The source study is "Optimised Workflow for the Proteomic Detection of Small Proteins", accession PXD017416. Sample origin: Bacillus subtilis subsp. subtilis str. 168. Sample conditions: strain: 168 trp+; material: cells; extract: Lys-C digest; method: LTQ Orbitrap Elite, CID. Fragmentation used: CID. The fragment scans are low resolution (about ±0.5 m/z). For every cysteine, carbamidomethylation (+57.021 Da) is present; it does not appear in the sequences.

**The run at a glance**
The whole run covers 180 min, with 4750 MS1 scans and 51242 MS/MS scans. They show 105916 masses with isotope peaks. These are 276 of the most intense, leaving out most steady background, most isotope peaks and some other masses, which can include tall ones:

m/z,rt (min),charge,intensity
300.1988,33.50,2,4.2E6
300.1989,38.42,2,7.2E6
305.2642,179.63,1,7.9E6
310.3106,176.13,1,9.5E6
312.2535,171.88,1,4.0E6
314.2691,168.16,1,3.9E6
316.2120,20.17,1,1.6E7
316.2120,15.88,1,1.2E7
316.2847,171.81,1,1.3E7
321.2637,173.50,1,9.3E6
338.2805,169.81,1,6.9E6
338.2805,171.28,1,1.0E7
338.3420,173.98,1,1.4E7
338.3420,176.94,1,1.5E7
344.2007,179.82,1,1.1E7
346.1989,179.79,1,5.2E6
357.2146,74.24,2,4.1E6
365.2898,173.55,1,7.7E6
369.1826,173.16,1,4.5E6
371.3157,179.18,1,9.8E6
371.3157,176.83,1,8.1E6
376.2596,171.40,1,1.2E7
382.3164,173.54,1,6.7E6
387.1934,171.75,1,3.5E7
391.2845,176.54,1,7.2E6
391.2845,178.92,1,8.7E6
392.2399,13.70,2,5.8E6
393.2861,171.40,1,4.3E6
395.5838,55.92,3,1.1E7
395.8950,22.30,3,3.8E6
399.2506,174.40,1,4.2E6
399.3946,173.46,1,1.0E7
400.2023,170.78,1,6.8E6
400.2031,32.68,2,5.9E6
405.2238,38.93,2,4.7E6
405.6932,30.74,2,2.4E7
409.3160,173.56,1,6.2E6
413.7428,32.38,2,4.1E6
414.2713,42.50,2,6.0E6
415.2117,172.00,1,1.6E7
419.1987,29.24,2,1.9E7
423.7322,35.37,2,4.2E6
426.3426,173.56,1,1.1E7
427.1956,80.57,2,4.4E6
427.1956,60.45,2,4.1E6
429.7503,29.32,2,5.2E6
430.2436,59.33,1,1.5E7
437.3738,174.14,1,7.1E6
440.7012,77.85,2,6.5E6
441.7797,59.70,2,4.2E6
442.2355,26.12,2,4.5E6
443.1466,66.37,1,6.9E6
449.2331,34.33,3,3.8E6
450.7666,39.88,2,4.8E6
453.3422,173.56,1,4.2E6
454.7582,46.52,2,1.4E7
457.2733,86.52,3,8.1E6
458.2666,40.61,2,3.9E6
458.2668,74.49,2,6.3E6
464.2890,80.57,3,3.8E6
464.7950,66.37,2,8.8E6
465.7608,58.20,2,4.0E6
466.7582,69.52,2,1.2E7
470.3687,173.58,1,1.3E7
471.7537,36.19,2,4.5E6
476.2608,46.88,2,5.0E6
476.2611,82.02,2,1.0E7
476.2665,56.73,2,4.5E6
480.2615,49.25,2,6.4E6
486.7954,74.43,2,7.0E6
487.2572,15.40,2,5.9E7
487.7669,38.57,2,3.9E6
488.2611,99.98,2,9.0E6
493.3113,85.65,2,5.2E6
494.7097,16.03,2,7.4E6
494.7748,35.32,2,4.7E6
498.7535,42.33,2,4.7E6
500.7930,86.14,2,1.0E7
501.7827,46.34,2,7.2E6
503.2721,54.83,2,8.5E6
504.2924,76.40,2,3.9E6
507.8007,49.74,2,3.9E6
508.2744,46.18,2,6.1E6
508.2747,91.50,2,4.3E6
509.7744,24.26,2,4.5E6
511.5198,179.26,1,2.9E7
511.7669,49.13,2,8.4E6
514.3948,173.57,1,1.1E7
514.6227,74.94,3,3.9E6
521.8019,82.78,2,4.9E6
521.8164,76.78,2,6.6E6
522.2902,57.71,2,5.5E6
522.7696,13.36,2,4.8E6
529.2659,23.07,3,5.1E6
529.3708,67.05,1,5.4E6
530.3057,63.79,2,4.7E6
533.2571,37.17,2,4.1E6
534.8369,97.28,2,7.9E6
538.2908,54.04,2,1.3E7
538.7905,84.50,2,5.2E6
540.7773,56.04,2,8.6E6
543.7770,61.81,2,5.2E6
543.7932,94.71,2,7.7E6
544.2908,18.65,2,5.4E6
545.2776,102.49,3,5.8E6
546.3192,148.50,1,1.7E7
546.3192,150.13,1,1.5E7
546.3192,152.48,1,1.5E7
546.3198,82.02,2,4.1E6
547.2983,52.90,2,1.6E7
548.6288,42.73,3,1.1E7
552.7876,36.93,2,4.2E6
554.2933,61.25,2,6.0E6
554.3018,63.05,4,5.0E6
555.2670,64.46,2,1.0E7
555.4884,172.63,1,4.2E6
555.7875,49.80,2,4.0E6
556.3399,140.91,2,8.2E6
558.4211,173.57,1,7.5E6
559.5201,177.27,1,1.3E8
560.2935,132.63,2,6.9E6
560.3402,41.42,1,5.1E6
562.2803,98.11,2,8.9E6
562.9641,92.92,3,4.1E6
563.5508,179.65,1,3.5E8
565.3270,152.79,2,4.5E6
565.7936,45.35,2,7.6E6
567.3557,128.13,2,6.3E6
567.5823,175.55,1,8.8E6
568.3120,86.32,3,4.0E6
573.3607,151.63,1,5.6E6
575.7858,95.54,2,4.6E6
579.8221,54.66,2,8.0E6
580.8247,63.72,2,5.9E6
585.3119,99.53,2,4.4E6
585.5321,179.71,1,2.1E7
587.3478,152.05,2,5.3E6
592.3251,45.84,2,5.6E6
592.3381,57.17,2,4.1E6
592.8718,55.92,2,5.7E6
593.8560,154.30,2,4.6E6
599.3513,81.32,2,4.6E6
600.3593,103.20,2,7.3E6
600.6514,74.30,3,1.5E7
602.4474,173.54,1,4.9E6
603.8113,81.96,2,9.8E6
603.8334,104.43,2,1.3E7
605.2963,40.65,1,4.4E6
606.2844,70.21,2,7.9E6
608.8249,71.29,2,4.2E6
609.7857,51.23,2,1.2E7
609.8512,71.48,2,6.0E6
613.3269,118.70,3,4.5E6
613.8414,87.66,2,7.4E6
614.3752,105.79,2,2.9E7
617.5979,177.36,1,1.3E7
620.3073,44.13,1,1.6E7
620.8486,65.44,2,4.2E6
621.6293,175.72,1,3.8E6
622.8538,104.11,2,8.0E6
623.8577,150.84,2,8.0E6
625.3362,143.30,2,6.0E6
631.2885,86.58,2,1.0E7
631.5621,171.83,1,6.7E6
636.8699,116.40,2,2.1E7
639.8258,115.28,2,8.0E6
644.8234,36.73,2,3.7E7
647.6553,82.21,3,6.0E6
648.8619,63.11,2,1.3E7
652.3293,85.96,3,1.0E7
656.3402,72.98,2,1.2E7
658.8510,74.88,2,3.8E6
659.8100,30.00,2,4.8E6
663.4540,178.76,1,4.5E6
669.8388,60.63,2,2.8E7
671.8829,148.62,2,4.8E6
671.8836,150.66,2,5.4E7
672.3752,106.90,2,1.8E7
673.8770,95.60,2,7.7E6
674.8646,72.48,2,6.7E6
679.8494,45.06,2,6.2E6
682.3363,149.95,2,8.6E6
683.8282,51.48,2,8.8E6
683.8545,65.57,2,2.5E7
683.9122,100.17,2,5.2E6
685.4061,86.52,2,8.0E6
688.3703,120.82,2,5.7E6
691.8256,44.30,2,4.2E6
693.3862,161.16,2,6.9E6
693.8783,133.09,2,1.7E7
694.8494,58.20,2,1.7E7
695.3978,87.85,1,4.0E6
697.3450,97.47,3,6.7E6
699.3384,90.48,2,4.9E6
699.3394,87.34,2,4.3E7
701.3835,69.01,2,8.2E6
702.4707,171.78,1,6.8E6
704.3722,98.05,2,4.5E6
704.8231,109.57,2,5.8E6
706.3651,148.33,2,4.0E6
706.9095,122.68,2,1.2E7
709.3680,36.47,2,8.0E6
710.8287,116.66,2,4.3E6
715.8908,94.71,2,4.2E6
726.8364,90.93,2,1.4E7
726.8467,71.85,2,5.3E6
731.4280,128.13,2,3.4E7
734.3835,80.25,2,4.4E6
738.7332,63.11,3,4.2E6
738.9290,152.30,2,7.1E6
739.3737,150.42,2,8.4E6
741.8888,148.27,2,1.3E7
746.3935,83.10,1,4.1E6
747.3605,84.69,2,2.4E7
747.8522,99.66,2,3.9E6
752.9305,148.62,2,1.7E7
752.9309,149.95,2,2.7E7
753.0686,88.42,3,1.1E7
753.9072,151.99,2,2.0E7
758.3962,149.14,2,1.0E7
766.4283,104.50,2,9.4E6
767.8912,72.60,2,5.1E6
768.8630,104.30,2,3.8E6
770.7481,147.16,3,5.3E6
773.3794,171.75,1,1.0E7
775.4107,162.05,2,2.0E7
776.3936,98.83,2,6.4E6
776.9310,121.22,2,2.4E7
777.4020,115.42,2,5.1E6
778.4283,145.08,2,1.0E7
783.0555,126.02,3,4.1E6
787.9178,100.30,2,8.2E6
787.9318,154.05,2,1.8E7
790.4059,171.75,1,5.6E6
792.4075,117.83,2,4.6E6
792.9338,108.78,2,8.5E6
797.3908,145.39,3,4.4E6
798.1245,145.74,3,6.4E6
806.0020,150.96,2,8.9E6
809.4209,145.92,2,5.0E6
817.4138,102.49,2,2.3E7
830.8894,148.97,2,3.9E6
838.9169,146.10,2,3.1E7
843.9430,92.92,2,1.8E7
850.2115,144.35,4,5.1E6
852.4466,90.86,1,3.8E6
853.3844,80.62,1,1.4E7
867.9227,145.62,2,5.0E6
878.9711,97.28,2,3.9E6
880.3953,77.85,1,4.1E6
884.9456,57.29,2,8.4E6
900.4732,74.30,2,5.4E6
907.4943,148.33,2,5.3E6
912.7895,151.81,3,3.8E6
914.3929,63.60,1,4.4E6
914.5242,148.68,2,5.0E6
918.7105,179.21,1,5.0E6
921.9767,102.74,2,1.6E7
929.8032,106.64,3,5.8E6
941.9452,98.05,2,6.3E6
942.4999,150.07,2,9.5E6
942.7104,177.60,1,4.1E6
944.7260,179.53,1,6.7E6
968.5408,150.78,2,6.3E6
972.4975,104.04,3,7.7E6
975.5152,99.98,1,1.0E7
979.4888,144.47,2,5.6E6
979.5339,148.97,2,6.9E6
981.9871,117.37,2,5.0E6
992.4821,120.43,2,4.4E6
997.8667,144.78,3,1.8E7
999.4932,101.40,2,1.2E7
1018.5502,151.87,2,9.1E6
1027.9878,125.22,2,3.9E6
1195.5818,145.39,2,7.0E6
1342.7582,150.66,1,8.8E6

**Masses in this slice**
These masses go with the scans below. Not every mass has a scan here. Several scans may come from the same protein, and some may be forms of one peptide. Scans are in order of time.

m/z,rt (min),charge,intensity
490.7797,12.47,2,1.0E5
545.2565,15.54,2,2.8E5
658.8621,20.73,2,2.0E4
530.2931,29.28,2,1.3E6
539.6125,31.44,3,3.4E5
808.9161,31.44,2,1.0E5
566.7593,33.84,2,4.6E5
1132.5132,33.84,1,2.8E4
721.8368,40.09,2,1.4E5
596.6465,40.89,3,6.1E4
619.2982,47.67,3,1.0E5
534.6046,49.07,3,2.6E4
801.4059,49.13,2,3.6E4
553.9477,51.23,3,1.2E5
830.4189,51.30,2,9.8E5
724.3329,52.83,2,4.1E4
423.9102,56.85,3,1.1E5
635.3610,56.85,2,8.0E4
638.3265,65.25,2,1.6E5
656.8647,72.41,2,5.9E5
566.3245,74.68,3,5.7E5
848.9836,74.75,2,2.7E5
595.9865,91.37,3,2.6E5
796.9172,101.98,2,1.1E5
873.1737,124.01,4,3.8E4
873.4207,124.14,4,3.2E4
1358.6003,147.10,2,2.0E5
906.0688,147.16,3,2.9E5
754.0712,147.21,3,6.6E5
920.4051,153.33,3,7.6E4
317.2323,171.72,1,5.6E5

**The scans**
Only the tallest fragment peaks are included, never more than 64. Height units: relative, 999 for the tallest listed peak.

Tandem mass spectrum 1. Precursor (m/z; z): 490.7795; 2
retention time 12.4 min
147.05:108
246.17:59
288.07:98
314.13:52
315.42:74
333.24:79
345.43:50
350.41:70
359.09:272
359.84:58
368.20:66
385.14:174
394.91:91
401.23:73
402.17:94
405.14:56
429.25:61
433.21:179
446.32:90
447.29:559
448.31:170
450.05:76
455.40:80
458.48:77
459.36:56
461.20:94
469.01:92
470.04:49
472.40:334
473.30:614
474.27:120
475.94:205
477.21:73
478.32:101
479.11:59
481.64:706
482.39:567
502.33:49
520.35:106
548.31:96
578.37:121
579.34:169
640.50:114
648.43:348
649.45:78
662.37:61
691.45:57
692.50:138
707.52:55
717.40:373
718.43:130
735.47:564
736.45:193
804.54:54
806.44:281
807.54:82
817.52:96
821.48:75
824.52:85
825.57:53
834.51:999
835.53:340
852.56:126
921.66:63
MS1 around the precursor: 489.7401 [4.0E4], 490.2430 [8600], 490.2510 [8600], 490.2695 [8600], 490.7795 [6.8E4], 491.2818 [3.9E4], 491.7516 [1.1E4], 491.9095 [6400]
ID: RYISQSVK, probability 99%
Fragment matches: {"834.51": "b7+", "481.64": "parent-H2O++", "735.47": "b6+", "717.40": "b6-H2O+", "648.43": "b5+", "835.53": "b7+ isotope", "736.45": "b6+ isotope", "433.21": "b3+", "147.05": "y1+", "520.35": "b4+", "548.31": "y5+", "817.52": "b7-NH3+", "461.20": "y4+", "824.52": "y7+", "333.24": "y3+", "649.45": "b5+ isotope", "246.17": "y2+", "707.52": "a6+", "825.57": "y7+ isotope", "502.33": "b4-H2O+"}

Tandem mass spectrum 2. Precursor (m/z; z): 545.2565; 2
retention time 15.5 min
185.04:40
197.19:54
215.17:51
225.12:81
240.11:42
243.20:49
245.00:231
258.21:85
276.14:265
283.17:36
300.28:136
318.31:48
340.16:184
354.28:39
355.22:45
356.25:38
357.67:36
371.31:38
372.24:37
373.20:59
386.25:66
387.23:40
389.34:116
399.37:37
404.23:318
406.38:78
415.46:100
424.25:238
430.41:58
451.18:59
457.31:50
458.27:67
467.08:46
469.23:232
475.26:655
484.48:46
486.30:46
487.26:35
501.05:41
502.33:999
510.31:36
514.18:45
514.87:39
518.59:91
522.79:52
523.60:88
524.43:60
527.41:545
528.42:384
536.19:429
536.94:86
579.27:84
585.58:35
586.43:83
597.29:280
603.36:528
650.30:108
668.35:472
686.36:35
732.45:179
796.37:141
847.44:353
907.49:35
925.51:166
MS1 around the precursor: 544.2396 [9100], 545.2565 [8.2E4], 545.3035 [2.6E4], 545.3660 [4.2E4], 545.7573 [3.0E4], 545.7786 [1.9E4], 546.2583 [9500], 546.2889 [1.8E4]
ID: ELDEQAQEK, probability 99%
Fragment matches: {"475.26": "y4+", "603.36": "y5+", "668.35": "b6-H2O+", "536.19": "parent-H2O++", "847.44": "y7+", "404.23": "y3+", "597.29": "b5-H2O+", "276.14": "y2+", "424.25": "y7++", "469.23": "b4-H2O+", "340.16": "b3-H2O+", "732.45": "y6+", "925.51": "b8-H2O+", "796.37": "b7-H2O+", "415.46": "y7-H2O++", "258.21": "y2-H2O+", "225.12": "b2-H2O+", "458.27": "y4-NH3+", "386.25": "y3-H2O+", "215.17": "a2+", "457.31": "y4-H2O+", "243.20": "b2+", "487.26": "b4+", "686.36": "b6+"}

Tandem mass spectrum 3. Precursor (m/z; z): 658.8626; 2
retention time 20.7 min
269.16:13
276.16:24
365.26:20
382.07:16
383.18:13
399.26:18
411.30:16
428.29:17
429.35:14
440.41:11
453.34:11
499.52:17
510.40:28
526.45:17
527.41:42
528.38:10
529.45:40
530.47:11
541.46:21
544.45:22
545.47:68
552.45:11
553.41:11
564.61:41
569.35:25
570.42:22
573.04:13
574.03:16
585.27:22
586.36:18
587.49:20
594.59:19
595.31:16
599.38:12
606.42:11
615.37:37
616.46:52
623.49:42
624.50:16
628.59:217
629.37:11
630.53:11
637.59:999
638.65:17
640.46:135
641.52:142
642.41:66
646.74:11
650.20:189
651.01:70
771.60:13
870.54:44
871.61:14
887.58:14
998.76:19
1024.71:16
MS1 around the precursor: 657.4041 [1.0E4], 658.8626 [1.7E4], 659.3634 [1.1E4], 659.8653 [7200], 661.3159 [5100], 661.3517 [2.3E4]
ID: unidentified

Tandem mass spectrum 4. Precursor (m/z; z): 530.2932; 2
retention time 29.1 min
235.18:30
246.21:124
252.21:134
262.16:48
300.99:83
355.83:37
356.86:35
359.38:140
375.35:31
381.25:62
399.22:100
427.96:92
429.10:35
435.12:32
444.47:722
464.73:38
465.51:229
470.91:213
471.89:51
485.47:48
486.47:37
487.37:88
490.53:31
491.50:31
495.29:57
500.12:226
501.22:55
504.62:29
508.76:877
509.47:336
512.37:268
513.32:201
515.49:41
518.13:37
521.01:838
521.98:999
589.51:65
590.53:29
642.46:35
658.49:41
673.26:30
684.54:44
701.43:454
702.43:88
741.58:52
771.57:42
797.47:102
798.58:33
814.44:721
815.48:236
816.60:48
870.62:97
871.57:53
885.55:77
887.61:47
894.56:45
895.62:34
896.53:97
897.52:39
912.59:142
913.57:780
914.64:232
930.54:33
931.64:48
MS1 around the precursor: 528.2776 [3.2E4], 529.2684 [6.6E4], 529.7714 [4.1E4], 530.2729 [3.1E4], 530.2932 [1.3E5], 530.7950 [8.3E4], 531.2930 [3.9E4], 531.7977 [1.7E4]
ID: [Carbamyl]-EAARTEIVK, probability 85% or something else, probability 15%
Fragment matches: {"521.01": "parent-H2O++", "913.57": "b8+", "444.47": "y8++", "814.44": "b7+", "701.43": "b6+", "815.48": "b7+ isotope", "914.64": "b8+ isotope", "359.38": "y3+", "246.21": "y2+", "797.47": "b7-NH3+", "896.53": "b8-NH3+", "870.62": "y8-NH3+", "702.43": "b6+ isotope", "885.55": "a8+", "589.51": "y5+", "871.57": "y8-NH3+ isotope", "887.61": "y8+", "897.52": "b8-NH3+ isotope", "590.53": "y5+ isotope"}

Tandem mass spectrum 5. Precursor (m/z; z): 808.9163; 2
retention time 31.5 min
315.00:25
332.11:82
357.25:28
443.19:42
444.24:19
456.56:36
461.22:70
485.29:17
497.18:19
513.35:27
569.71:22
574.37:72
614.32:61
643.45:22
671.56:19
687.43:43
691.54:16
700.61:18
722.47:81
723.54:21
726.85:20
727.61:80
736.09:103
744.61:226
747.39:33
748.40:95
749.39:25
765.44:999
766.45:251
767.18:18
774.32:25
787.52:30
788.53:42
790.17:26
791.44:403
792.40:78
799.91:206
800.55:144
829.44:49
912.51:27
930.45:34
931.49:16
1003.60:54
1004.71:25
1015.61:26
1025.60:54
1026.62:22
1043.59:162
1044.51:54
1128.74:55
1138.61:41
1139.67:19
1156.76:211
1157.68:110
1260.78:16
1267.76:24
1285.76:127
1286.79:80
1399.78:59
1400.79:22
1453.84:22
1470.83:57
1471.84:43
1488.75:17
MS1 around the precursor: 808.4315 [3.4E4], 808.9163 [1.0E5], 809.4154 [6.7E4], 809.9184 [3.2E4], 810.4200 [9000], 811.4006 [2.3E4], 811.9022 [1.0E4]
ID: EARQESQTLIENAK, probability 99%
Fragment matches: {"744.61": "y13++", "1156.76": "b10+", "799.91": "parent-H2O++", "1043.59": "b9+", "1285.76": "b11+", "1157.68": "b10+ isotope", "332.11": "y3+", "1286.79": "b11+ isotope", "574.37": "y5+", "461.22": "y4+", "614.32": "b5+", "1128.74": "a10+", "1025.60": "b9-H2O+", "1003.60": "y9+", "1044.51": "b9+ isotope", "829.44": "b7+", "687.43": "y6+", "788.53": "y7+", "443.19": "y4-H2O+", "1138.61": "b10-H2O+", "930.45": "b8+", "357.25": "b3+", "912.51": "b8-H2O+", "1015.61": "a9+", "1004.71": "y9+ isotope", "1267.76": "b11-H2O+", "1453.84": "b13-NH3+", "485.29": "b4+", "931.49": "b8+ isotope"}

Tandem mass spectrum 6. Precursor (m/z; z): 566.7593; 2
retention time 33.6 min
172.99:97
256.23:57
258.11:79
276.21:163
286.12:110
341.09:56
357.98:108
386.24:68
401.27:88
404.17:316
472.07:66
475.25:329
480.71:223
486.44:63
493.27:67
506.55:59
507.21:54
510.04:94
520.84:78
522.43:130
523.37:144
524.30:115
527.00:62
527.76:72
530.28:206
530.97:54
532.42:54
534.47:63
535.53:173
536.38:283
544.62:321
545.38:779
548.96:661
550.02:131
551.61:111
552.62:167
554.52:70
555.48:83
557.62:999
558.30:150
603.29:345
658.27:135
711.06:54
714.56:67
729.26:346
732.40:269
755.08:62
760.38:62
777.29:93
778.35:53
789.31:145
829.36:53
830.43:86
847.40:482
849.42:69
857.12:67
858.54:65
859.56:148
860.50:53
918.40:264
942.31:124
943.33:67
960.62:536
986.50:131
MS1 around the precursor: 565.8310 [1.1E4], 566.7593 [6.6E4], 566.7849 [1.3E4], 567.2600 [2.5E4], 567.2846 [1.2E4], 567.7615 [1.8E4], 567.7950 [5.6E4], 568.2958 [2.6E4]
Compared with scan 2, the neutral mass is about 43.01 Da heavier. Recurring here: that scan's y2+, y3+, y4+, y5+, y6+ and y7+. Moved by the same mass: scan 2's b2+ to 286.12, b4+ to 530.28, b6+ to 729.26.
ID: [Carbamyl]-ELDEQAQEK, probability 90%
Fragment matches: {"557.62": "parent-H2O++", "960.62": "y8+", "847.40": "y7+", "729.26": "b6+", "603.29": "y5+", "475.25": "y4+", "404.17": "y3+", "732.40": "y6+", "480.71": "y8++", "530.28": "b4+", "276.21": "y2+", "658.27": "b5+", "986.50": "b8+", "286.12": "b2+", "172.99": "b1+", "401.27": "b3+", "830.43": "y7-NH3+", "386.24": "y3-H2O+"}

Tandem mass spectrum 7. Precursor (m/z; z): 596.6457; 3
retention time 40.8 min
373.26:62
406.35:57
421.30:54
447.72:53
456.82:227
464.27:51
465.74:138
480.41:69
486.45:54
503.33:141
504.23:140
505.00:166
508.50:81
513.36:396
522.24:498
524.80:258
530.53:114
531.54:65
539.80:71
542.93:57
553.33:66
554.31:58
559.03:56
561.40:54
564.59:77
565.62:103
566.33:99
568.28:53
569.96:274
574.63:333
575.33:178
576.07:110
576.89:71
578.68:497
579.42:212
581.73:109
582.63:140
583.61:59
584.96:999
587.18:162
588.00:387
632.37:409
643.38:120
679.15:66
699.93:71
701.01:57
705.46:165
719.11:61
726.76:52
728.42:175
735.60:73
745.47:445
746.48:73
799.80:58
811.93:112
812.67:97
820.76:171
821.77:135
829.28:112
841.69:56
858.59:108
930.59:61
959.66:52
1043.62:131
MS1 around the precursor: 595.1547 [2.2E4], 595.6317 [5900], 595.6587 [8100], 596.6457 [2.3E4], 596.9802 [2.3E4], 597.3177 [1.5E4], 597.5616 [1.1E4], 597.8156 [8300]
Against scan 5, this peptide measures about 171.10 Da heavier. Recurring here: scan 5's b7+, b8+ and b9+. Moved by the same mass: scan 5's y3+ to 503.33 (y4+ here), y4+ to 632.37 (y5+ here), y5+ to 745.47 (y6+ here), y6+ to 858.59 (y7+ here), y7+ to 959.66 (y8+ here).
ID: EARQESQTLIENAK[Carbamyl]K, probability 85% or something else, probability 15%
Fragment matches: {"522.24": "b9++", "578.68": "b10++", "745.47": "y6+", "632.37": "y5+", "513.36": "b9-H2O++", "588.00": "y10++", "569.96": "b10-H2O++", "456.82": "b8-H2O++", "728.42": "y6-NH3+", "503.33": "y4+", "465.74": "b8++", "1043.62": "b9+", "643.38": "b11++ or y11-H2O++", "829.28": "b7+", "858.59": "y7+", "812.67": "b14-H2O++", "746.48": "y6+ isotope", "480.41": "y8++", "373.26": "y6++", "930.59": "b8+", "959.66": "y8+"}

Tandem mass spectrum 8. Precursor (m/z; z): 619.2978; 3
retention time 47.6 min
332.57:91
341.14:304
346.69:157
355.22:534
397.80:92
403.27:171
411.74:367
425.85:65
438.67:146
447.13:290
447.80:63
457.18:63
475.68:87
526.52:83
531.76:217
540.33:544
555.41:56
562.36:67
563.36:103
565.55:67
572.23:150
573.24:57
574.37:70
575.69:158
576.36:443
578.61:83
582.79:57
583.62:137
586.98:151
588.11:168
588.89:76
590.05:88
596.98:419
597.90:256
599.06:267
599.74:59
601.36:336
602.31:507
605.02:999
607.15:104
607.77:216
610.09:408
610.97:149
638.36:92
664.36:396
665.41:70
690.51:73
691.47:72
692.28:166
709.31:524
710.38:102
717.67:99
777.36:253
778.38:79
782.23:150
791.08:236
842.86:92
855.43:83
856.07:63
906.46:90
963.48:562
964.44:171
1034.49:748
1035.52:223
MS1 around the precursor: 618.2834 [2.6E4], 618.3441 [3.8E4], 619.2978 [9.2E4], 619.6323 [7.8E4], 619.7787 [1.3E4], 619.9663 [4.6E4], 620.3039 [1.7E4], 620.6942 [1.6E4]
ID: [Carbamyl]-QREDHIAGEITSAEEK, probability 85% or something else, probability 15%
Fragment matches: {"1034.49": "y10+", "963.48": "y9+", "540.33": "b9++", "355.22": "b5++", "709.31": "b5+", "596.98": "b10++", "664.36": "y6+", "411.74": "b6++", "447.13": "b7++", "777.36": "y7+", "791.08": "b14++", "1035.52": "y10+ isotope", "964.44": "y9+ isotope", "692.28": "b5-NH3+", "572.23": "b4+", "563.36": "y5+", "710.38": "b5+ isotope", "842.86": "y15++", "638.36": "b11-H2O++", "906.46": "y8+", "475.68": "b8++", "855.43": "b15++", "778.38": "y7+ isotope", "574.37": "y11++", "665.41": "y6+ isotope", "562.36": "y15+++", "457.18": "b3+", "573.24": "b4+ isotope"}

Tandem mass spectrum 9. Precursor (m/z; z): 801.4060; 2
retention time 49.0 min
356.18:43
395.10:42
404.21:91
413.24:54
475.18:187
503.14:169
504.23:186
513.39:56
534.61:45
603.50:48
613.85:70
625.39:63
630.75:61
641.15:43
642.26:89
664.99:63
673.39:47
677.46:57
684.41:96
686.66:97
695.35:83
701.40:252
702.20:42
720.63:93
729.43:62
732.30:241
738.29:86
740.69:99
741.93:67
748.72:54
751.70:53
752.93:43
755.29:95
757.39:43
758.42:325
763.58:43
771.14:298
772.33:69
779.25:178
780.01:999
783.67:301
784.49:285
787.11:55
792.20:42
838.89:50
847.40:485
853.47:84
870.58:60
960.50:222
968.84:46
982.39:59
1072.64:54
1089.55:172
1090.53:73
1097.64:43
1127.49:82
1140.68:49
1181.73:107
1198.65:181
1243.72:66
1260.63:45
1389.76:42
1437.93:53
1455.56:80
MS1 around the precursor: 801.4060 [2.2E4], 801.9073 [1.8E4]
Compared with scan 6, the neutral mass is about 469.29 Da heavier. Shared peaks include that scan's y3+, y4+, y6+, y7+ and y8+. Moved by the same mass: that scan's b1+ to 642.26 (b5+ here), b2+ to 755.29 (b6+ here), b3+ to 870.58 (b7+ here), b5+ to 1127.49 (b9+ here), b6+ to 1198.65 (b10+ here).
ID: VIEK[Carbamyl]ELDEQAQEK, probability 90%
Fragment matches: {"847.40": "y7+", "732.30": "y6+", "960.50": "y8+", "475.18": "y4+", "1198.65": "b10+", "1089.55": "y9+", "755.29": "b6+", "404.21": "y3+", "642.26": "b5+", "853.47": "b7-NH3+", "695.35": "y11++", "1127.49": "b9+", "1455.56": "b12+", "1090.53": "y9+ isotope", "625.39": "b5-NH3+", "630.75": "y10++", "870.58": "b7+", "982.39": "b8-NH3+", "513.39": "b4+", "1260.63": "y10+", "1389.76": "y11+"}

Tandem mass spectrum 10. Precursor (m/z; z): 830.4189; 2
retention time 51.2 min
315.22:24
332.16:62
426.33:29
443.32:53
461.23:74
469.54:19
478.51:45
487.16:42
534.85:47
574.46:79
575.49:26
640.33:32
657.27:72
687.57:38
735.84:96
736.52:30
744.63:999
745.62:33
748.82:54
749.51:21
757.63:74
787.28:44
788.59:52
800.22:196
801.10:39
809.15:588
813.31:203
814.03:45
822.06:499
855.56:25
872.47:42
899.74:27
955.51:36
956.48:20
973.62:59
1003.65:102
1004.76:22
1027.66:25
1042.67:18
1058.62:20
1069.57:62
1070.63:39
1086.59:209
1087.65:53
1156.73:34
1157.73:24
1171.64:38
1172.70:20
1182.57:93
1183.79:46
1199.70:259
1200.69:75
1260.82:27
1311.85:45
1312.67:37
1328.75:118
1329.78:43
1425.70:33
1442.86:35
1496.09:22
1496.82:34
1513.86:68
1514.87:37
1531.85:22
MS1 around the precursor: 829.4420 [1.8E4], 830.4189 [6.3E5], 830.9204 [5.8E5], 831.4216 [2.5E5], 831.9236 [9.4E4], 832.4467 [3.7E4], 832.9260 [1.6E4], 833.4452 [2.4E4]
Compared with scan 5, this peptide measures about 43.01 Da heavier. Recurring here: scan 5's y3+, y4+, y5+, y6+, y7+, y9+ and y13++. Moved by the same mass: that scan's b5+ to 657.27, b7+ to 872.47, b8+ to 973.62, b9+ to 1086.59, b10+ to 1199.70.
ID: [Carbamyl]-EARQESQTLIENAK, probability 85% or something else, probability 15%
Fragment matches: {"744.63": "y13++", "1199.70": "b10+", "1086.59": "b9+", "1328.75": "b11+", "1003.65": "y9+", "735.84": "y13-H2O++ or y13-NH3++", "1182.57": "b10-NH3+", "574.46": "y5+", "1200.69": "b10+ isotope", "461.23": "y4+", "657.27": "b5+", "1513.86": "b13+", "1069.57": "b9-NH3+", "332.16": "y3+", "973.62": "b8+", "1087.65": "b9+ isotope", "443.32": "y4-H2O+", "788.59": "y7+", "1329.78": "b11+ isotope", "872.47": "b7+", "1070.63": "b9-NH3+ isotope", "687.57": "y6+", "1514.87": "b13+ isotope", "955.51": "b8-H2O+", "1442.86": "b12+", "1496.82": "b13-NH3+", "1425.70": "b12-NH3+", "640.33": "b5-NH3+", "1260.82": "y11+", "575.49": "y5+ isotope", "315.22": "y3-NH3+", "1004.76": "y9+ isotope", "1058.62": "a9+"}

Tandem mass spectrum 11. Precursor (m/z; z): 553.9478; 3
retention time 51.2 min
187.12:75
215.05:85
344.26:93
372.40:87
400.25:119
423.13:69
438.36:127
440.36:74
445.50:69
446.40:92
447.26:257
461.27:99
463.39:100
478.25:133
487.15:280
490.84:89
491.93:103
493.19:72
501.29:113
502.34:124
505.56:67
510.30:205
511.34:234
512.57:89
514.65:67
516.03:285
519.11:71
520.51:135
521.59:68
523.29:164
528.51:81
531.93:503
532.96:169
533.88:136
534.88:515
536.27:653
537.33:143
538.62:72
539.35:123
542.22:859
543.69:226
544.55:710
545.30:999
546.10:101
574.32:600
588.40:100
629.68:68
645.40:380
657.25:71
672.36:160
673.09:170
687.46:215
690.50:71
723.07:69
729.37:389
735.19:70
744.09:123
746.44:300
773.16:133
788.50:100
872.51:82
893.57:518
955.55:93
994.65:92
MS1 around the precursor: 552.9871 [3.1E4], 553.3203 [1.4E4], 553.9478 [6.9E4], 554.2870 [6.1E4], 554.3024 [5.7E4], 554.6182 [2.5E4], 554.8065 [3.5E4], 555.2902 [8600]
Same neutral mass as scan 10, in a different charge state and at about the same time. Recurring here: that scan's b5+, b7+, y4+, y5+, y6+ and y7+.
ID: [Carbamyl]-EARQESQTLIENAK, probability 85% or something else, probability 15%
Fragment matches: {"574.32": "y5+", "534.88": "b9-H2O++", "487.15": "b8++", "543.69": "b9++", "687.46": "y6+", "510.30": "b4-H2O+", "478.25": "b8-H2O++", "502.34": "y9++", "400.25": "b3+", "788.50": "y7+", "461.27": "y4+", "344.26": "y6++", "872.51": "b7+", "493.19": "y9-H2O++", "657.25": "b5+"}

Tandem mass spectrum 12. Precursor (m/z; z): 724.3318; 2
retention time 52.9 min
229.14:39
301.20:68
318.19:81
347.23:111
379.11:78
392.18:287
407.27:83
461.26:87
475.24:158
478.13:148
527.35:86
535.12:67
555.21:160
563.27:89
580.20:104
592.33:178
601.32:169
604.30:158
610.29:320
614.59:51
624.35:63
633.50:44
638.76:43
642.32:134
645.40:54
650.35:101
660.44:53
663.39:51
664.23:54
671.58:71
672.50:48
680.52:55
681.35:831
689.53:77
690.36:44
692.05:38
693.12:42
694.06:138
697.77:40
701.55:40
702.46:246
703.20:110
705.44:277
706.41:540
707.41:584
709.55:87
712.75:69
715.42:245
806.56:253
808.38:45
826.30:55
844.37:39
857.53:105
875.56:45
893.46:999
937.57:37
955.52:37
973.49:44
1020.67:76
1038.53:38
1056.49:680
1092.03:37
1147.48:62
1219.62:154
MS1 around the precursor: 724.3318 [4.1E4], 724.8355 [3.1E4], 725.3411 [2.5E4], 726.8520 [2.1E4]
ID: DLYYSTTESSGPK, probability 99%
Fragment matches: {"893.46": "y9+", "1056.49": "y10+", "610.29": "y11++", "392.18": "b3+", "705.44": "y7+", "806.56": "y8+", "715.42": "parent-H2O++", "601.32": "y11-H2O++", "555.21": "b4+", "604.30": "y6+", "475.24": "y5+", "1219.62": "y11+", "642.32": "b5+", "527.35": "a4+", "301.20": "y3+", "624.35": "b5-H2O+", "1147.48": "b10+", "826.30": "b7-H2O+", "875.56": "y9-H2O+", "973.49": "b8+", "229.14": "b2+", "844.37": "b7+", "1038.53": "y10-H2O+", "955.52": "b8-H2O+"}

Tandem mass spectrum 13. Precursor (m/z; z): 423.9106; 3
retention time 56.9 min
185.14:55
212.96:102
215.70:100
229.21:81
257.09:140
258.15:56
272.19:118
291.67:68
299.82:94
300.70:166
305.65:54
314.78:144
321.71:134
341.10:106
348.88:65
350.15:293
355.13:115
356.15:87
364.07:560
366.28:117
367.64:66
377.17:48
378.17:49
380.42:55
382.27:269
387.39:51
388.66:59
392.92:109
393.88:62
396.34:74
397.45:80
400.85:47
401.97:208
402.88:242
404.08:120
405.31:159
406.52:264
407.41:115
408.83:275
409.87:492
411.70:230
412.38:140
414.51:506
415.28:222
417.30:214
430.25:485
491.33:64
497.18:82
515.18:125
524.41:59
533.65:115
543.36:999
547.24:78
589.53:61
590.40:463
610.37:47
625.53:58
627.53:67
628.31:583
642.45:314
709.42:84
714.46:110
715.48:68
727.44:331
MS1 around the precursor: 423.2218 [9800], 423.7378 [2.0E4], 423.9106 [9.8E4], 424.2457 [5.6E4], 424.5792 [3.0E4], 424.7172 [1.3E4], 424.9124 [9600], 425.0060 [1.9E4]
ID: ERGGDIVLPSVK, probability 90%
Fragment matches: {"543.36": "y5+", "628.31": "b6+", "364.07": "b7++", "430.25": "y4+", "727.44": "b7+", "642.45": "y6+", "411.70": "b8-H2O++", "314.78": "b6++", "321.71": "y6++", "515.18": "b5+", "272.19": "y5++", "215.70": "y4++", "497.18": "b5-H2O+", "229.21": "y2-NH3+", "378.17": "y7++"}

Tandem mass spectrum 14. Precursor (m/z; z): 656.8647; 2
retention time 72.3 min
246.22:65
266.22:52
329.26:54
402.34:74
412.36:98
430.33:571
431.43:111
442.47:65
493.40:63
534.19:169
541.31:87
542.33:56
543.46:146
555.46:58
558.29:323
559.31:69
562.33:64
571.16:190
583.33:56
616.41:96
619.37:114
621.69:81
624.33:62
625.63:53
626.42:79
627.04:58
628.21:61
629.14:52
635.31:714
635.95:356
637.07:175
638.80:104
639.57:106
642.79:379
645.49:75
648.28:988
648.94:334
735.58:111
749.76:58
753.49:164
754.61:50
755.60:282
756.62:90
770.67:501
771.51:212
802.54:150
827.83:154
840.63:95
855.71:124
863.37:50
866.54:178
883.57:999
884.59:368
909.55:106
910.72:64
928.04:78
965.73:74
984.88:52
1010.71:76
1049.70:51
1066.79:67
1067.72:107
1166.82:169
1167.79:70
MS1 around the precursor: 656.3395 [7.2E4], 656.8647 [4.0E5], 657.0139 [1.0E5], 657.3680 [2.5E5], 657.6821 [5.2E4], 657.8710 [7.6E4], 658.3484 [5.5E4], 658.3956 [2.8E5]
Compared with scan 13, the neutral mass is about 43.00 Da heavier. Recurring here: that scan's y4+ and y5+. Shifted by that mass: scan 13's b5+ to 558.29.
ID: [Carbamyl]-ERGGDIVLPSVK, probability 85% or something else, probability 15%
Fragment matches: {"883.57": "b8+", "648.28": "parent-H2O++", "430.33": "y4+", "884.59": "b8+ isotope", "558.29": "b5+", "755.60": "y7+", "571.16": "y11++", "866.54": "b8-NH3+", "1166.82": "b11+", "753.49": "b7-NH3+", "543.46": "y5+", "431.43": "y4+ isotope", "1067.72": "b10+", "909.55": "y9-H2O+", "412.36": "y4-H2O+", "756.62": "y7+ isotope", "541.31": "b5-NH3+", "1167.79": "b11+ isotope", "559.31": "b5+ isotope", "246.22": "y2+", "910.72": "y9-H2O+ isotope", "329.26": "b2+", "1049.70": "b10-H2O+", "754.61": "b7-NH3+ isotope"}

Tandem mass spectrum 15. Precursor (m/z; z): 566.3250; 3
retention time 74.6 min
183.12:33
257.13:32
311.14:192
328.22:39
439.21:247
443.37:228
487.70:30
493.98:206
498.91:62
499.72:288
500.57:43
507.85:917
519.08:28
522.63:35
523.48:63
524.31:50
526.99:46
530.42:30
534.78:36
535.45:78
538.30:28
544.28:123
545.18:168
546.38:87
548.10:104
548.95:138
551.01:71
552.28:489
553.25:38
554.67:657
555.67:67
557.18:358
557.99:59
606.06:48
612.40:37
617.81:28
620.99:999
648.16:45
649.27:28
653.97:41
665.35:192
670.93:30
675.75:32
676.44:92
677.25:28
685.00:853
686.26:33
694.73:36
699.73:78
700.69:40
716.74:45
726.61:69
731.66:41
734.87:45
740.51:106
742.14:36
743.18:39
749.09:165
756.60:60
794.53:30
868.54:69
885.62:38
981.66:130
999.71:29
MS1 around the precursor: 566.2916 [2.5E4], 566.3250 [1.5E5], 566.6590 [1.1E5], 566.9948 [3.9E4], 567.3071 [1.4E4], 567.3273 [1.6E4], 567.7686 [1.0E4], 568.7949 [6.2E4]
ID: EAQQLIEEQRVLLK, probability 90%
Fragment matches: {"620.99": "y10++", "507.85": "y8++", "685.00": "y11++", "552.28": "b5-H2O+", "499.72": "y12+++ or y8-NH3++", "439.21": "b4-H2O+", "443.37": "y7++", "493.98": "y12-H2O+++ or y12-NH3+++", "665.35": "b6-H2O+", "311.14": "b3-H2O+", "749.09": "y12++", "535.45": "b9++", "756.60": "y6+", "885.62": "y7+", "183.12": "b2-H2O+"}

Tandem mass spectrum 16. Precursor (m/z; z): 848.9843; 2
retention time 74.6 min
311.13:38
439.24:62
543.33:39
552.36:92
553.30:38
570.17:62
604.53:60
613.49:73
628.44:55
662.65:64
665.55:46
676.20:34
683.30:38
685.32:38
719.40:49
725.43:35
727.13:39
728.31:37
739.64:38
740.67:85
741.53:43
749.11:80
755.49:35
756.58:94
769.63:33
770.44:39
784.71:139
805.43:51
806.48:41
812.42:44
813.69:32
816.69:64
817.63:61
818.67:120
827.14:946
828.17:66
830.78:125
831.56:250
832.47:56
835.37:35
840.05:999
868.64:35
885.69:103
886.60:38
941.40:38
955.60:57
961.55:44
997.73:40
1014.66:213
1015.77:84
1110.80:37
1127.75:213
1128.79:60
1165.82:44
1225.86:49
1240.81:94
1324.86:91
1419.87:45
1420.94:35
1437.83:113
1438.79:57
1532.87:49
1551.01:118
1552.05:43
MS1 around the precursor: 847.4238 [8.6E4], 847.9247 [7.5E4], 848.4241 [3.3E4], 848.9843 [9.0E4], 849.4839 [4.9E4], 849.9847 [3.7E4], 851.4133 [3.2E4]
The same neutral mass as scan 15, in a different charge state and at about the same time. The peaks in common include that scan's y6+, y7+ and y12++.
ID: EAQQLIEEQRVLLK, probability 99%
Fragment matches: {"840.05": "parent-H2O++", "1014.66": "y8+", "1127.75": "y9+", "784.71": "y13++", "1551.01": "b13+", "1437.83": "b12+", "885.69": "y7+", "1240.81": "y10+", "756.58": "y6+", "552.36": "b5-H2O+", "1324.86": "b11+", "1015.77": "y8+ isotope", "749.11": "y12++", "439.24": "b4-H2O+", "1128.79": "y9+ isotope", "1438.79": "b12+ isotope", "628.44": "y5+", "1532.87": "b13-H2O+", "665.55": "b6-H2O+", "1419.87": "b12-H2O+", "812.42": "b7+", "1552.05": "b13+ isotope", "997.73": "y8-NH3+", "739.64": "y6-NH3+", "311.13": "b3-H2O+", "683.30": "b6+", "941.40": "b8+", "886.60": "y7+ isotope", "1110.80": "y9-NH3+", "868.64": "y7-NH3+"}

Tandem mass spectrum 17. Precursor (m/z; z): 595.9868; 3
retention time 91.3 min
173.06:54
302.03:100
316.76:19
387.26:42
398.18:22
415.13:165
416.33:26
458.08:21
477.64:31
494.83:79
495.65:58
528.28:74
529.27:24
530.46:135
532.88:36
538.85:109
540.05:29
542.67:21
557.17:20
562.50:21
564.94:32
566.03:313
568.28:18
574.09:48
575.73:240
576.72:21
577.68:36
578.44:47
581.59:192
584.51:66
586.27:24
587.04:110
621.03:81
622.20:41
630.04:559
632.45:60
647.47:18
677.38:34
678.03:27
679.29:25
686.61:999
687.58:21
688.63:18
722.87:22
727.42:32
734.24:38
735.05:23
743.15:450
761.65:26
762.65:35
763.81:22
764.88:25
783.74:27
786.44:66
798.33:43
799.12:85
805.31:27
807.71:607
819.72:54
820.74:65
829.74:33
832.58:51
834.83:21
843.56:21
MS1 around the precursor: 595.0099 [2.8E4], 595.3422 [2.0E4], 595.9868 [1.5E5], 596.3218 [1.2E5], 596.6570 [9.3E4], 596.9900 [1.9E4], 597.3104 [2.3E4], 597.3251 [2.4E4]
ID: [Carbamyl]-EEIIQAARAESERLK, probability 90%
Fragment matches: {"686.61": "y12++", "807.71": "y14++", "630.04": "y11++", "743.15": "y13++", "566.03": "y10++", "415.13": "b3+", "530.46": "y9++", "538.85": "y14+++", "302.03": "b2+", "621.03": "y11-H2O++ or b11++", "494.83": "y8++", "632.45": "y5+", "173.06": "b1+", "832.58": "y7+", "798.33": "b7+", "387.26": "a3+", "727.42": "b6+"}

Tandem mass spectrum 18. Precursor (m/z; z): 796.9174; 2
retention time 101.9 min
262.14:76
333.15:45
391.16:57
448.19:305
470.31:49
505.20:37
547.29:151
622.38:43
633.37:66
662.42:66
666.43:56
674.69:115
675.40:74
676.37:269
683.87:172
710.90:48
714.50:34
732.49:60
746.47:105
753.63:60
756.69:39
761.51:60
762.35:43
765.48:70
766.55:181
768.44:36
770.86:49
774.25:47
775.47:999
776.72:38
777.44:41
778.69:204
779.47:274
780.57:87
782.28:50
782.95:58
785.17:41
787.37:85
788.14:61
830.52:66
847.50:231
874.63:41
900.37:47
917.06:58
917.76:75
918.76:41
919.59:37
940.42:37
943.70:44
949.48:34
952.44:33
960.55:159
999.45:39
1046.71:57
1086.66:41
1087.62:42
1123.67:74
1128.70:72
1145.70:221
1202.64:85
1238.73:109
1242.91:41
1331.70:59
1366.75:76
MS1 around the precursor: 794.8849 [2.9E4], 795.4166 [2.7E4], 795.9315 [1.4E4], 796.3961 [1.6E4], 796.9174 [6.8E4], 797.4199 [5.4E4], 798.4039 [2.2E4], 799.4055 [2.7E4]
ID: LIQDYLK[Carbamyl]EVGESR, probability 90%
Fragment matches: {"448.19": "y4+", "676.37": "y6+", "847.50": "y7+", "1145.70": "b9+", "683.87": "y11++", "960.55": "y8+", "547.29": "y5+", "1238.73": "y10+", "746.47": "b6+", "1202.64": "b10+", "262.14": "y2+", "1366.75": "y11+", "1123.67": "y9+", "1128.70": "b9-NH3+", "830.52": "y7-NH3+", "633.37": "b5+", "1331.70": "b11+", "391.16": "y3+", "1046.71": "b8+", "470.31": "b4+"}

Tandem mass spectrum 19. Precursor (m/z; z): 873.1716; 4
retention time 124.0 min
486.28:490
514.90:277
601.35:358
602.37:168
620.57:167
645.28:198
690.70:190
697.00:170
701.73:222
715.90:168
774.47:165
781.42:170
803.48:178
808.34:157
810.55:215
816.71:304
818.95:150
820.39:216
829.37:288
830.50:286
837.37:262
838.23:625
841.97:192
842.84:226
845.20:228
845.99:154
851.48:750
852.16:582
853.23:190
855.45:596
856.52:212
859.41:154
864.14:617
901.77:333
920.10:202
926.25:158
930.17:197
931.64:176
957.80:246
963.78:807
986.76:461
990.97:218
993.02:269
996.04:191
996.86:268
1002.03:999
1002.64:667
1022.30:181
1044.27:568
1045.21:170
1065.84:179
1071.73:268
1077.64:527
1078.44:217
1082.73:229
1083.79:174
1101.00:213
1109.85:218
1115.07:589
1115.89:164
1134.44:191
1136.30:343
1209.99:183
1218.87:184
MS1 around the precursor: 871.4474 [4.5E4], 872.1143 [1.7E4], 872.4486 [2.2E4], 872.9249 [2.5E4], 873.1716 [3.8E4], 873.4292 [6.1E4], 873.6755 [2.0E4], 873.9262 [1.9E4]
ID: RGSDEQHFAPN[Deamidated]YSALQGLDLAFNDQIDPEIK, probability 65% or RGSDEQ[Deamidated]HFAPNYSALQGLDLAFNDQIDPEIK, probability 10% or RGSDEQHFAPNYSALQ[Deamidated]GLDLAFNDQIDPEIK, probability 5% or something else, probability 20%
Fragment matches under the best match: {"838.23": "b15++", "1044.27": "y19++", "486.28": "y4+", "601.35": "y5+", "514.90": "b9++", "1071.73": "y9+", "957.80": "y8+", "810.55": "b7+", "1218.87": "y10+", "602.37": "y5+ isotope"}

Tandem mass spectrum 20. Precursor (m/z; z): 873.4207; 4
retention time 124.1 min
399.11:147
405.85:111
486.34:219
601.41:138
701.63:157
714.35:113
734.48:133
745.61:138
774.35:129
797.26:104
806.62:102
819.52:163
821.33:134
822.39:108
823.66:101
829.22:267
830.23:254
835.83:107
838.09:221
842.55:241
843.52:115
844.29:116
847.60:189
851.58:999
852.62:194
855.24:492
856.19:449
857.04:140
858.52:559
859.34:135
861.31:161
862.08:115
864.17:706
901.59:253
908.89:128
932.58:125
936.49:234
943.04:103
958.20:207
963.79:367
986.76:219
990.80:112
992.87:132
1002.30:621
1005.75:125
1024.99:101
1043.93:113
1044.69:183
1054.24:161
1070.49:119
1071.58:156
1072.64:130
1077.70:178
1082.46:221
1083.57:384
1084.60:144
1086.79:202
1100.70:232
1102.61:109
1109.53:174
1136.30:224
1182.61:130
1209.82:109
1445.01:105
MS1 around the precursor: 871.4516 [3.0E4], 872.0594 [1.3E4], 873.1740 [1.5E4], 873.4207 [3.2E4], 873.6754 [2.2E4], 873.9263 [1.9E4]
ID: RGSDEQHFAPN[Deamidated]YSALQGLDLAFNDQIDPEIK at M+1, probability 35% or RGSDEQHFAPNYSALQGLDLAFN[Deamidated]DQIDPEIK at M+1, probability 20% or RGSDEQHFAPNYSALQGLDLAFNDQ[Deamidated]IDPEIK at M+1, probability 20% or RGSDEQ[Deamidated]HFAPNYSALQGLDLAFNDQIDPEIK at M+1, probability 10%
Fragment matches under the best match: {"1002.30": "b27+++", "963.79": "b26+++", "842.55": "y7+", "838.09": "b15++", "486.34": "y4+", "1044.69": "b19++", "1077.70": "b29+++", "1071.58": "y9+", "399.11": "b4-NH3+", "601.41": "y5+", "1072.64": "y9+ isotope", "908.89": "y16++", "844.29": "y15++", "843.52": "y7+ isotope", "714.35": "y6+", "405.85": "b7++"}

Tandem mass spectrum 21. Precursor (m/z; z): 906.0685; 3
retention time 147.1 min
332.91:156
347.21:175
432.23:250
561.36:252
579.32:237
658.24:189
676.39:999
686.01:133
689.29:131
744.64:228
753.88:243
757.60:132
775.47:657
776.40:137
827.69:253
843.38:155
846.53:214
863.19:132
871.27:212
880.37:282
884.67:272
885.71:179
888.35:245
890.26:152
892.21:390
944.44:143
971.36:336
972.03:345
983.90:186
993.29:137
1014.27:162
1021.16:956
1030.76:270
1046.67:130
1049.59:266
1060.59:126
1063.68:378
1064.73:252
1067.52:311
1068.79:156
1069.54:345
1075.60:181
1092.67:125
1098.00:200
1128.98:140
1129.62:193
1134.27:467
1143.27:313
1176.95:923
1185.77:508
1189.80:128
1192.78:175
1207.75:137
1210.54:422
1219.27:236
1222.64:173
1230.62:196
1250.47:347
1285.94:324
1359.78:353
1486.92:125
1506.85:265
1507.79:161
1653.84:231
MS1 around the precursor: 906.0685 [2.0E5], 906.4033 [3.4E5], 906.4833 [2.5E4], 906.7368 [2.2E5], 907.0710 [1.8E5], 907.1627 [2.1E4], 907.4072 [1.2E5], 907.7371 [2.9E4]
ID: TCAVFGSGDTAYEFFCGAVDTLEAK, probability 99%
Fragment matches: {"676.39": "y6+", "1021.16": "b19++", "775.47": "y7+", "1185.77": "b22++", "1210.54": "y11+", "1063.68": "y10+", "1359.78": "b13+", "1250.47": "b23++", "1069.54": "y20++", "971.36": "b18++", "1285.94": "b24++", "1143.27": "y21++", "1067.52": "b11+", "1049.59": "b11-H2O+", "1506.85": "b14+", "827.69": "b15++", "561.36": "y5+", "1064.73": "y10+ isotope", "432.23": "b4+", "753.88": "b14++", "579.32": "b5+", "1219.27": "y23-H2O++", "1653.84": "b15+", "846.53": "y8+", "1230.62": "b12+", "347.21": "y3+", "1192.78": "y22++", "1507.79": "b14+ isotope", "1128.98": "b21++", "776.40": "y7+ isotope", "1060.59": "y20-H2O++", "1486.92": "y13+"}

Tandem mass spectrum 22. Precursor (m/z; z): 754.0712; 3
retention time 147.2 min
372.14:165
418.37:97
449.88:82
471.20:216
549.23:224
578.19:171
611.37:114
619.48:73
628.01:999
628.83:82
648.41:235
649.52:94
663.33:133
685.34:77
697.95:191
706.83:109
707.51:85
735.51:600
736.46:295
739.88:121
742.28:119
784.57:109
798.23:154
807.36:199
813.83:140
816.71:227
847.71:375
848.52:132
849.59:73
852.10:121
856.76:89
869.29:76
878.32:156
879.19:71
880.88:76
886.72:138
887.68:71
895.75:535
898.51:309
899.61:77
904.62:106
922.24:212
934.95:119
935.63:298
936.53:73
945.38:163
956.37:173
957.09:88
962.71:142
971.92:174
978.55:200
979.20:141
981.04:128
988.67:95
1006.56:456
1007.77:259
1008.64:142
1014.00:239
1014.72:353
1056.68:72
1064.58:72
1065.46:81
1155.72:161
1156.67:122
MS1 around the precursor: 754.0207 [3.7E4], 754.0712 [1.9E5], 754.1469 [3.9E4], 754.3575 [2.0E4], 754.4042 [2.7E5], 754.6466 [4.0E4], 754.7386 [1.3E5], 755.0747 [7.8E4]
ID: [Carbamyl]-EQAVSALREQVASLSVMIASK, probability 85% or something else, probability 15%
Fragment matches: {"628.01": "b11++", "735.51": "y7+", "895.75": "y17++", "1006.56": "y10+", "847.71": "b16-H2O++", "898.51": "b8+", "935.63": "y9+", "736.46": "y7+ isotope", "1014.00": "b19++", "648.41": "y6+", "816.71": "y15++", "549.23": "y5+", "471.20": "b4+", "922.24": "b17++", "978.55": "b18++", "578.19": "b10++", "372.14": "b3+", "945.38": "y18++", "1155.72": "b10+", "663.33": "b12++", "981.04": "y19++", "1156.67": "b10+ isotope", "852.10": "y16++", "742.28": "b7+", "611.37": "b6-H2O+", "706.83": "b13++", "418.37": "y4+", "649.52": "y6+ isotope", "856.76": "b16++", "449.88": "b8++", "899.61": "b8+ isotope", "936.53": "y9+ isotope"}

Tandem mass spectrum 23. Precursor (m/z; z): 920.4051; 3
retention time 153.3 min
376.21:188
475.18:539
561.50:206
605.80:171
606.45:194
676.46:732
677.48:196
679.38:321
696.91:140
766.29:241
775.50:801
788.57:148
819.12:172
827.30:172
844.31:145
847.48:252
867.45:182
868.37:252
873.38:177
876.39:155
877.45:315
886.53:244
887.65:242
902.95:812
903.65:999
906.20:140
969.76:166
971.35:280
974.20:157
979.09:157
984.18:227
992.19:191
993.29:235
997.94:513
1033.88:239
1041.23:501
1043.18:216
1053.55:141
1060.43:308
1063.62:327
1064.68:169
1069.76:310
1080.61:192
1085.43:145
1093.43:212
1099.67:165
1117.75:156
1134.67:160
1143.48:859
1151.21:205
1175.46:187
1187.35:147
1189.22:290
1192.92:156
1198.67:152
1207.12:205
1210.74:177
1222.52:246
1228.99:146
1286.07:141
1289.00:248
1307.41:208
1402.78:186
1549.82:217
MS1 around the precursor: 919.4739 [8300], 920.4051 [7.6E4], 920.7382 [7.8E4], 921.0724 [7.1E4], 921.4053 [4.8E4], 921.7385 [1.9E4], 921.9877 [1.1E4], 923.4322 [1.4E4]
Compared with scan 21, this peptide measures about 43.01 Da heavier. Recurring here: that scan's y5+, y6+, y7+, y10+, y11+, y20++, y21++ and y22++. Shifted by that mass, divided by the ion's charge: scan 21's b4+ to 475.18, b13+ to 1402.78, b14+ to 1549.82, b18++ to 993.29, b22++ to 1207.12.
ID: [Carbamyl]-TCAVFGSGDTAYEFFCGAVDTLEAK, probability 90%
Fragment matches: {"903.65": "y9+", "1143.48": "y21++", "775.50": "y7+", "676.46": "y6+", "475.18": "b4+", "997.94": "y18++", "1041.23": "y19++", "1063.62": "y10+", "679.38": "b6+ or y12++", "1069.76": "y20++", "886.53": "y9-NH3+", "766.29": "b7+ or b14-H2O++", "993.29": "b18++", "984.18": "b18-H2O++", "1549.82": "b14+", "1307.41": "b24++", "561.50": "y5+", "1207.12": "b22++", "677.48": "y6+ isotope", "376.21": "b3+", "1402.78": "b13+", "1210.74": "y11+", "1064.68": "y10+ isotope", "1192.92": "y22++"}

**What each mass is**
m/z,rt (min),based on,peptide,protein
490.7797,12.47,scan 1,RYISQSVK,dltD
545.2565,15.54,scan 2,ELDEQAQEK,atpF
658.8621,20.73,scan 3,unassigned,-
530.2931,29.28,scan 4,[Carbamyl]-EAARTEIVK,atpF
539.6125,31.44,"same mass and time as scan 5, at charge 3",EARQESQTLIENAK,atpF
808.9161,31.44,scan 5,EARQESQTLIENAK,atpF
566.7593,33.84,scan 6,[Carbamyl]-ELDEQAQEK,atpF
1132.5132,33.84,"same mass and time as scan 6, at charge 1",[Carbamyl]-ELDEQAQEK,atpF
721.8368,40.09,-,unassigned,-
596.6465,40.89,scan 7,EARQESQTLIENAK[Carbamyl]K,atpF
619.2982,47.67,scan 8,[Carbamyl]-QREDHIAGEITSAEEK,atpF
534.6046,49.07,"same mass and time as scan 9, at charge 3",VIEK[Carbamyl]ELDEQAQEK,atpF
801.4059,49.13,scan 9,VIEK[Carbamyl]ELDEQAQEK,atpF
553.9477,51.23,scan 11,[Carbamyl]-EARQESQTLIENAK,atpF
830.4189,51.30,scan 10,[Carbamyl]-EARQESQTLIENAK,atpF
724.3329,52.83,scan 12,DLYYSTTESSGPK,dltD
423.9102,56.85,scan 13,ERGGDIVLPSVK,ykuP
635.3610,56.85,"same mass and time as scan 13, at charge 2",ERGGDIVLPSVK,ykuP
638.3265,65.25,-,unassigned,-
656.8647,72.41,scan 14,[Carbamyl]-ERGGDIVLPSVK,ykuP
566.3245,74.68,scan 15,EAQQLIEEQRVLLK,atpF
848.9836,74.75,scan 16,EAQQLIEEQRVLLK,atpF
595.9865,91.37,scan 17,[Carbamyl]-EEIIQAARAESERLK,atpF
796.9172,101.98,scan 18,LIQDYLK[Carbamyl]EVGESR,atpF
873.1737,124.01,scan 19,RGSDEQHFAPN[Deamidated]YSALQGLDLAFNDQIDPEIK (site uncertain),dltD
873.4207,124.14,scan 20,RGSDEQHFAPN[Deamidated]YSALQGLDLAFNDQIDPEIK at M+1 (uncertain),dltD
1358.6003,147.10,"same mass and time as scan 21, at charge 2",TCAVFGSGDTAYEFFCGAVDTLEAK,ykuP
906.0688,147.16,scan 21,TCAVFGSGDTAYEFFCGAVDTLEAK,ykuP
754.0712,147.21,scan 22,[Carbamyl]-EQAVSALREQVASLSVMIASK,atpF
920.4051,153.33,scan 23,[Carbamyl]-TCAVFGSGDTAYEFFCGAVDTLEAK,ykuP
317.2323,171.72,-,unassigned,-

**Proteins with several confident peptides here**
- Scans 1, 12, 19 and 20: 3 peptides of Protein DltD (dltD, P39578). These scans cover residues 134-164 and 216-236 of its 392 residues.
- Scans 2, 4, 5, 6, 7, 8, 9, 10, 11, 15, 16, 17, 18 and 22: 10 peptides of ATP synthase subunit b (atpF, P37814). These scans cover residues 45-60, 63-91, 98-121 and 124-170 of its 170 residues.
- Scans 13, 14, 21 and 23: 2 peptides of Probable flavodoxin 2 (ykuP, O34589). These scans cover residues 85-109 and 112-123 of its 151 residues.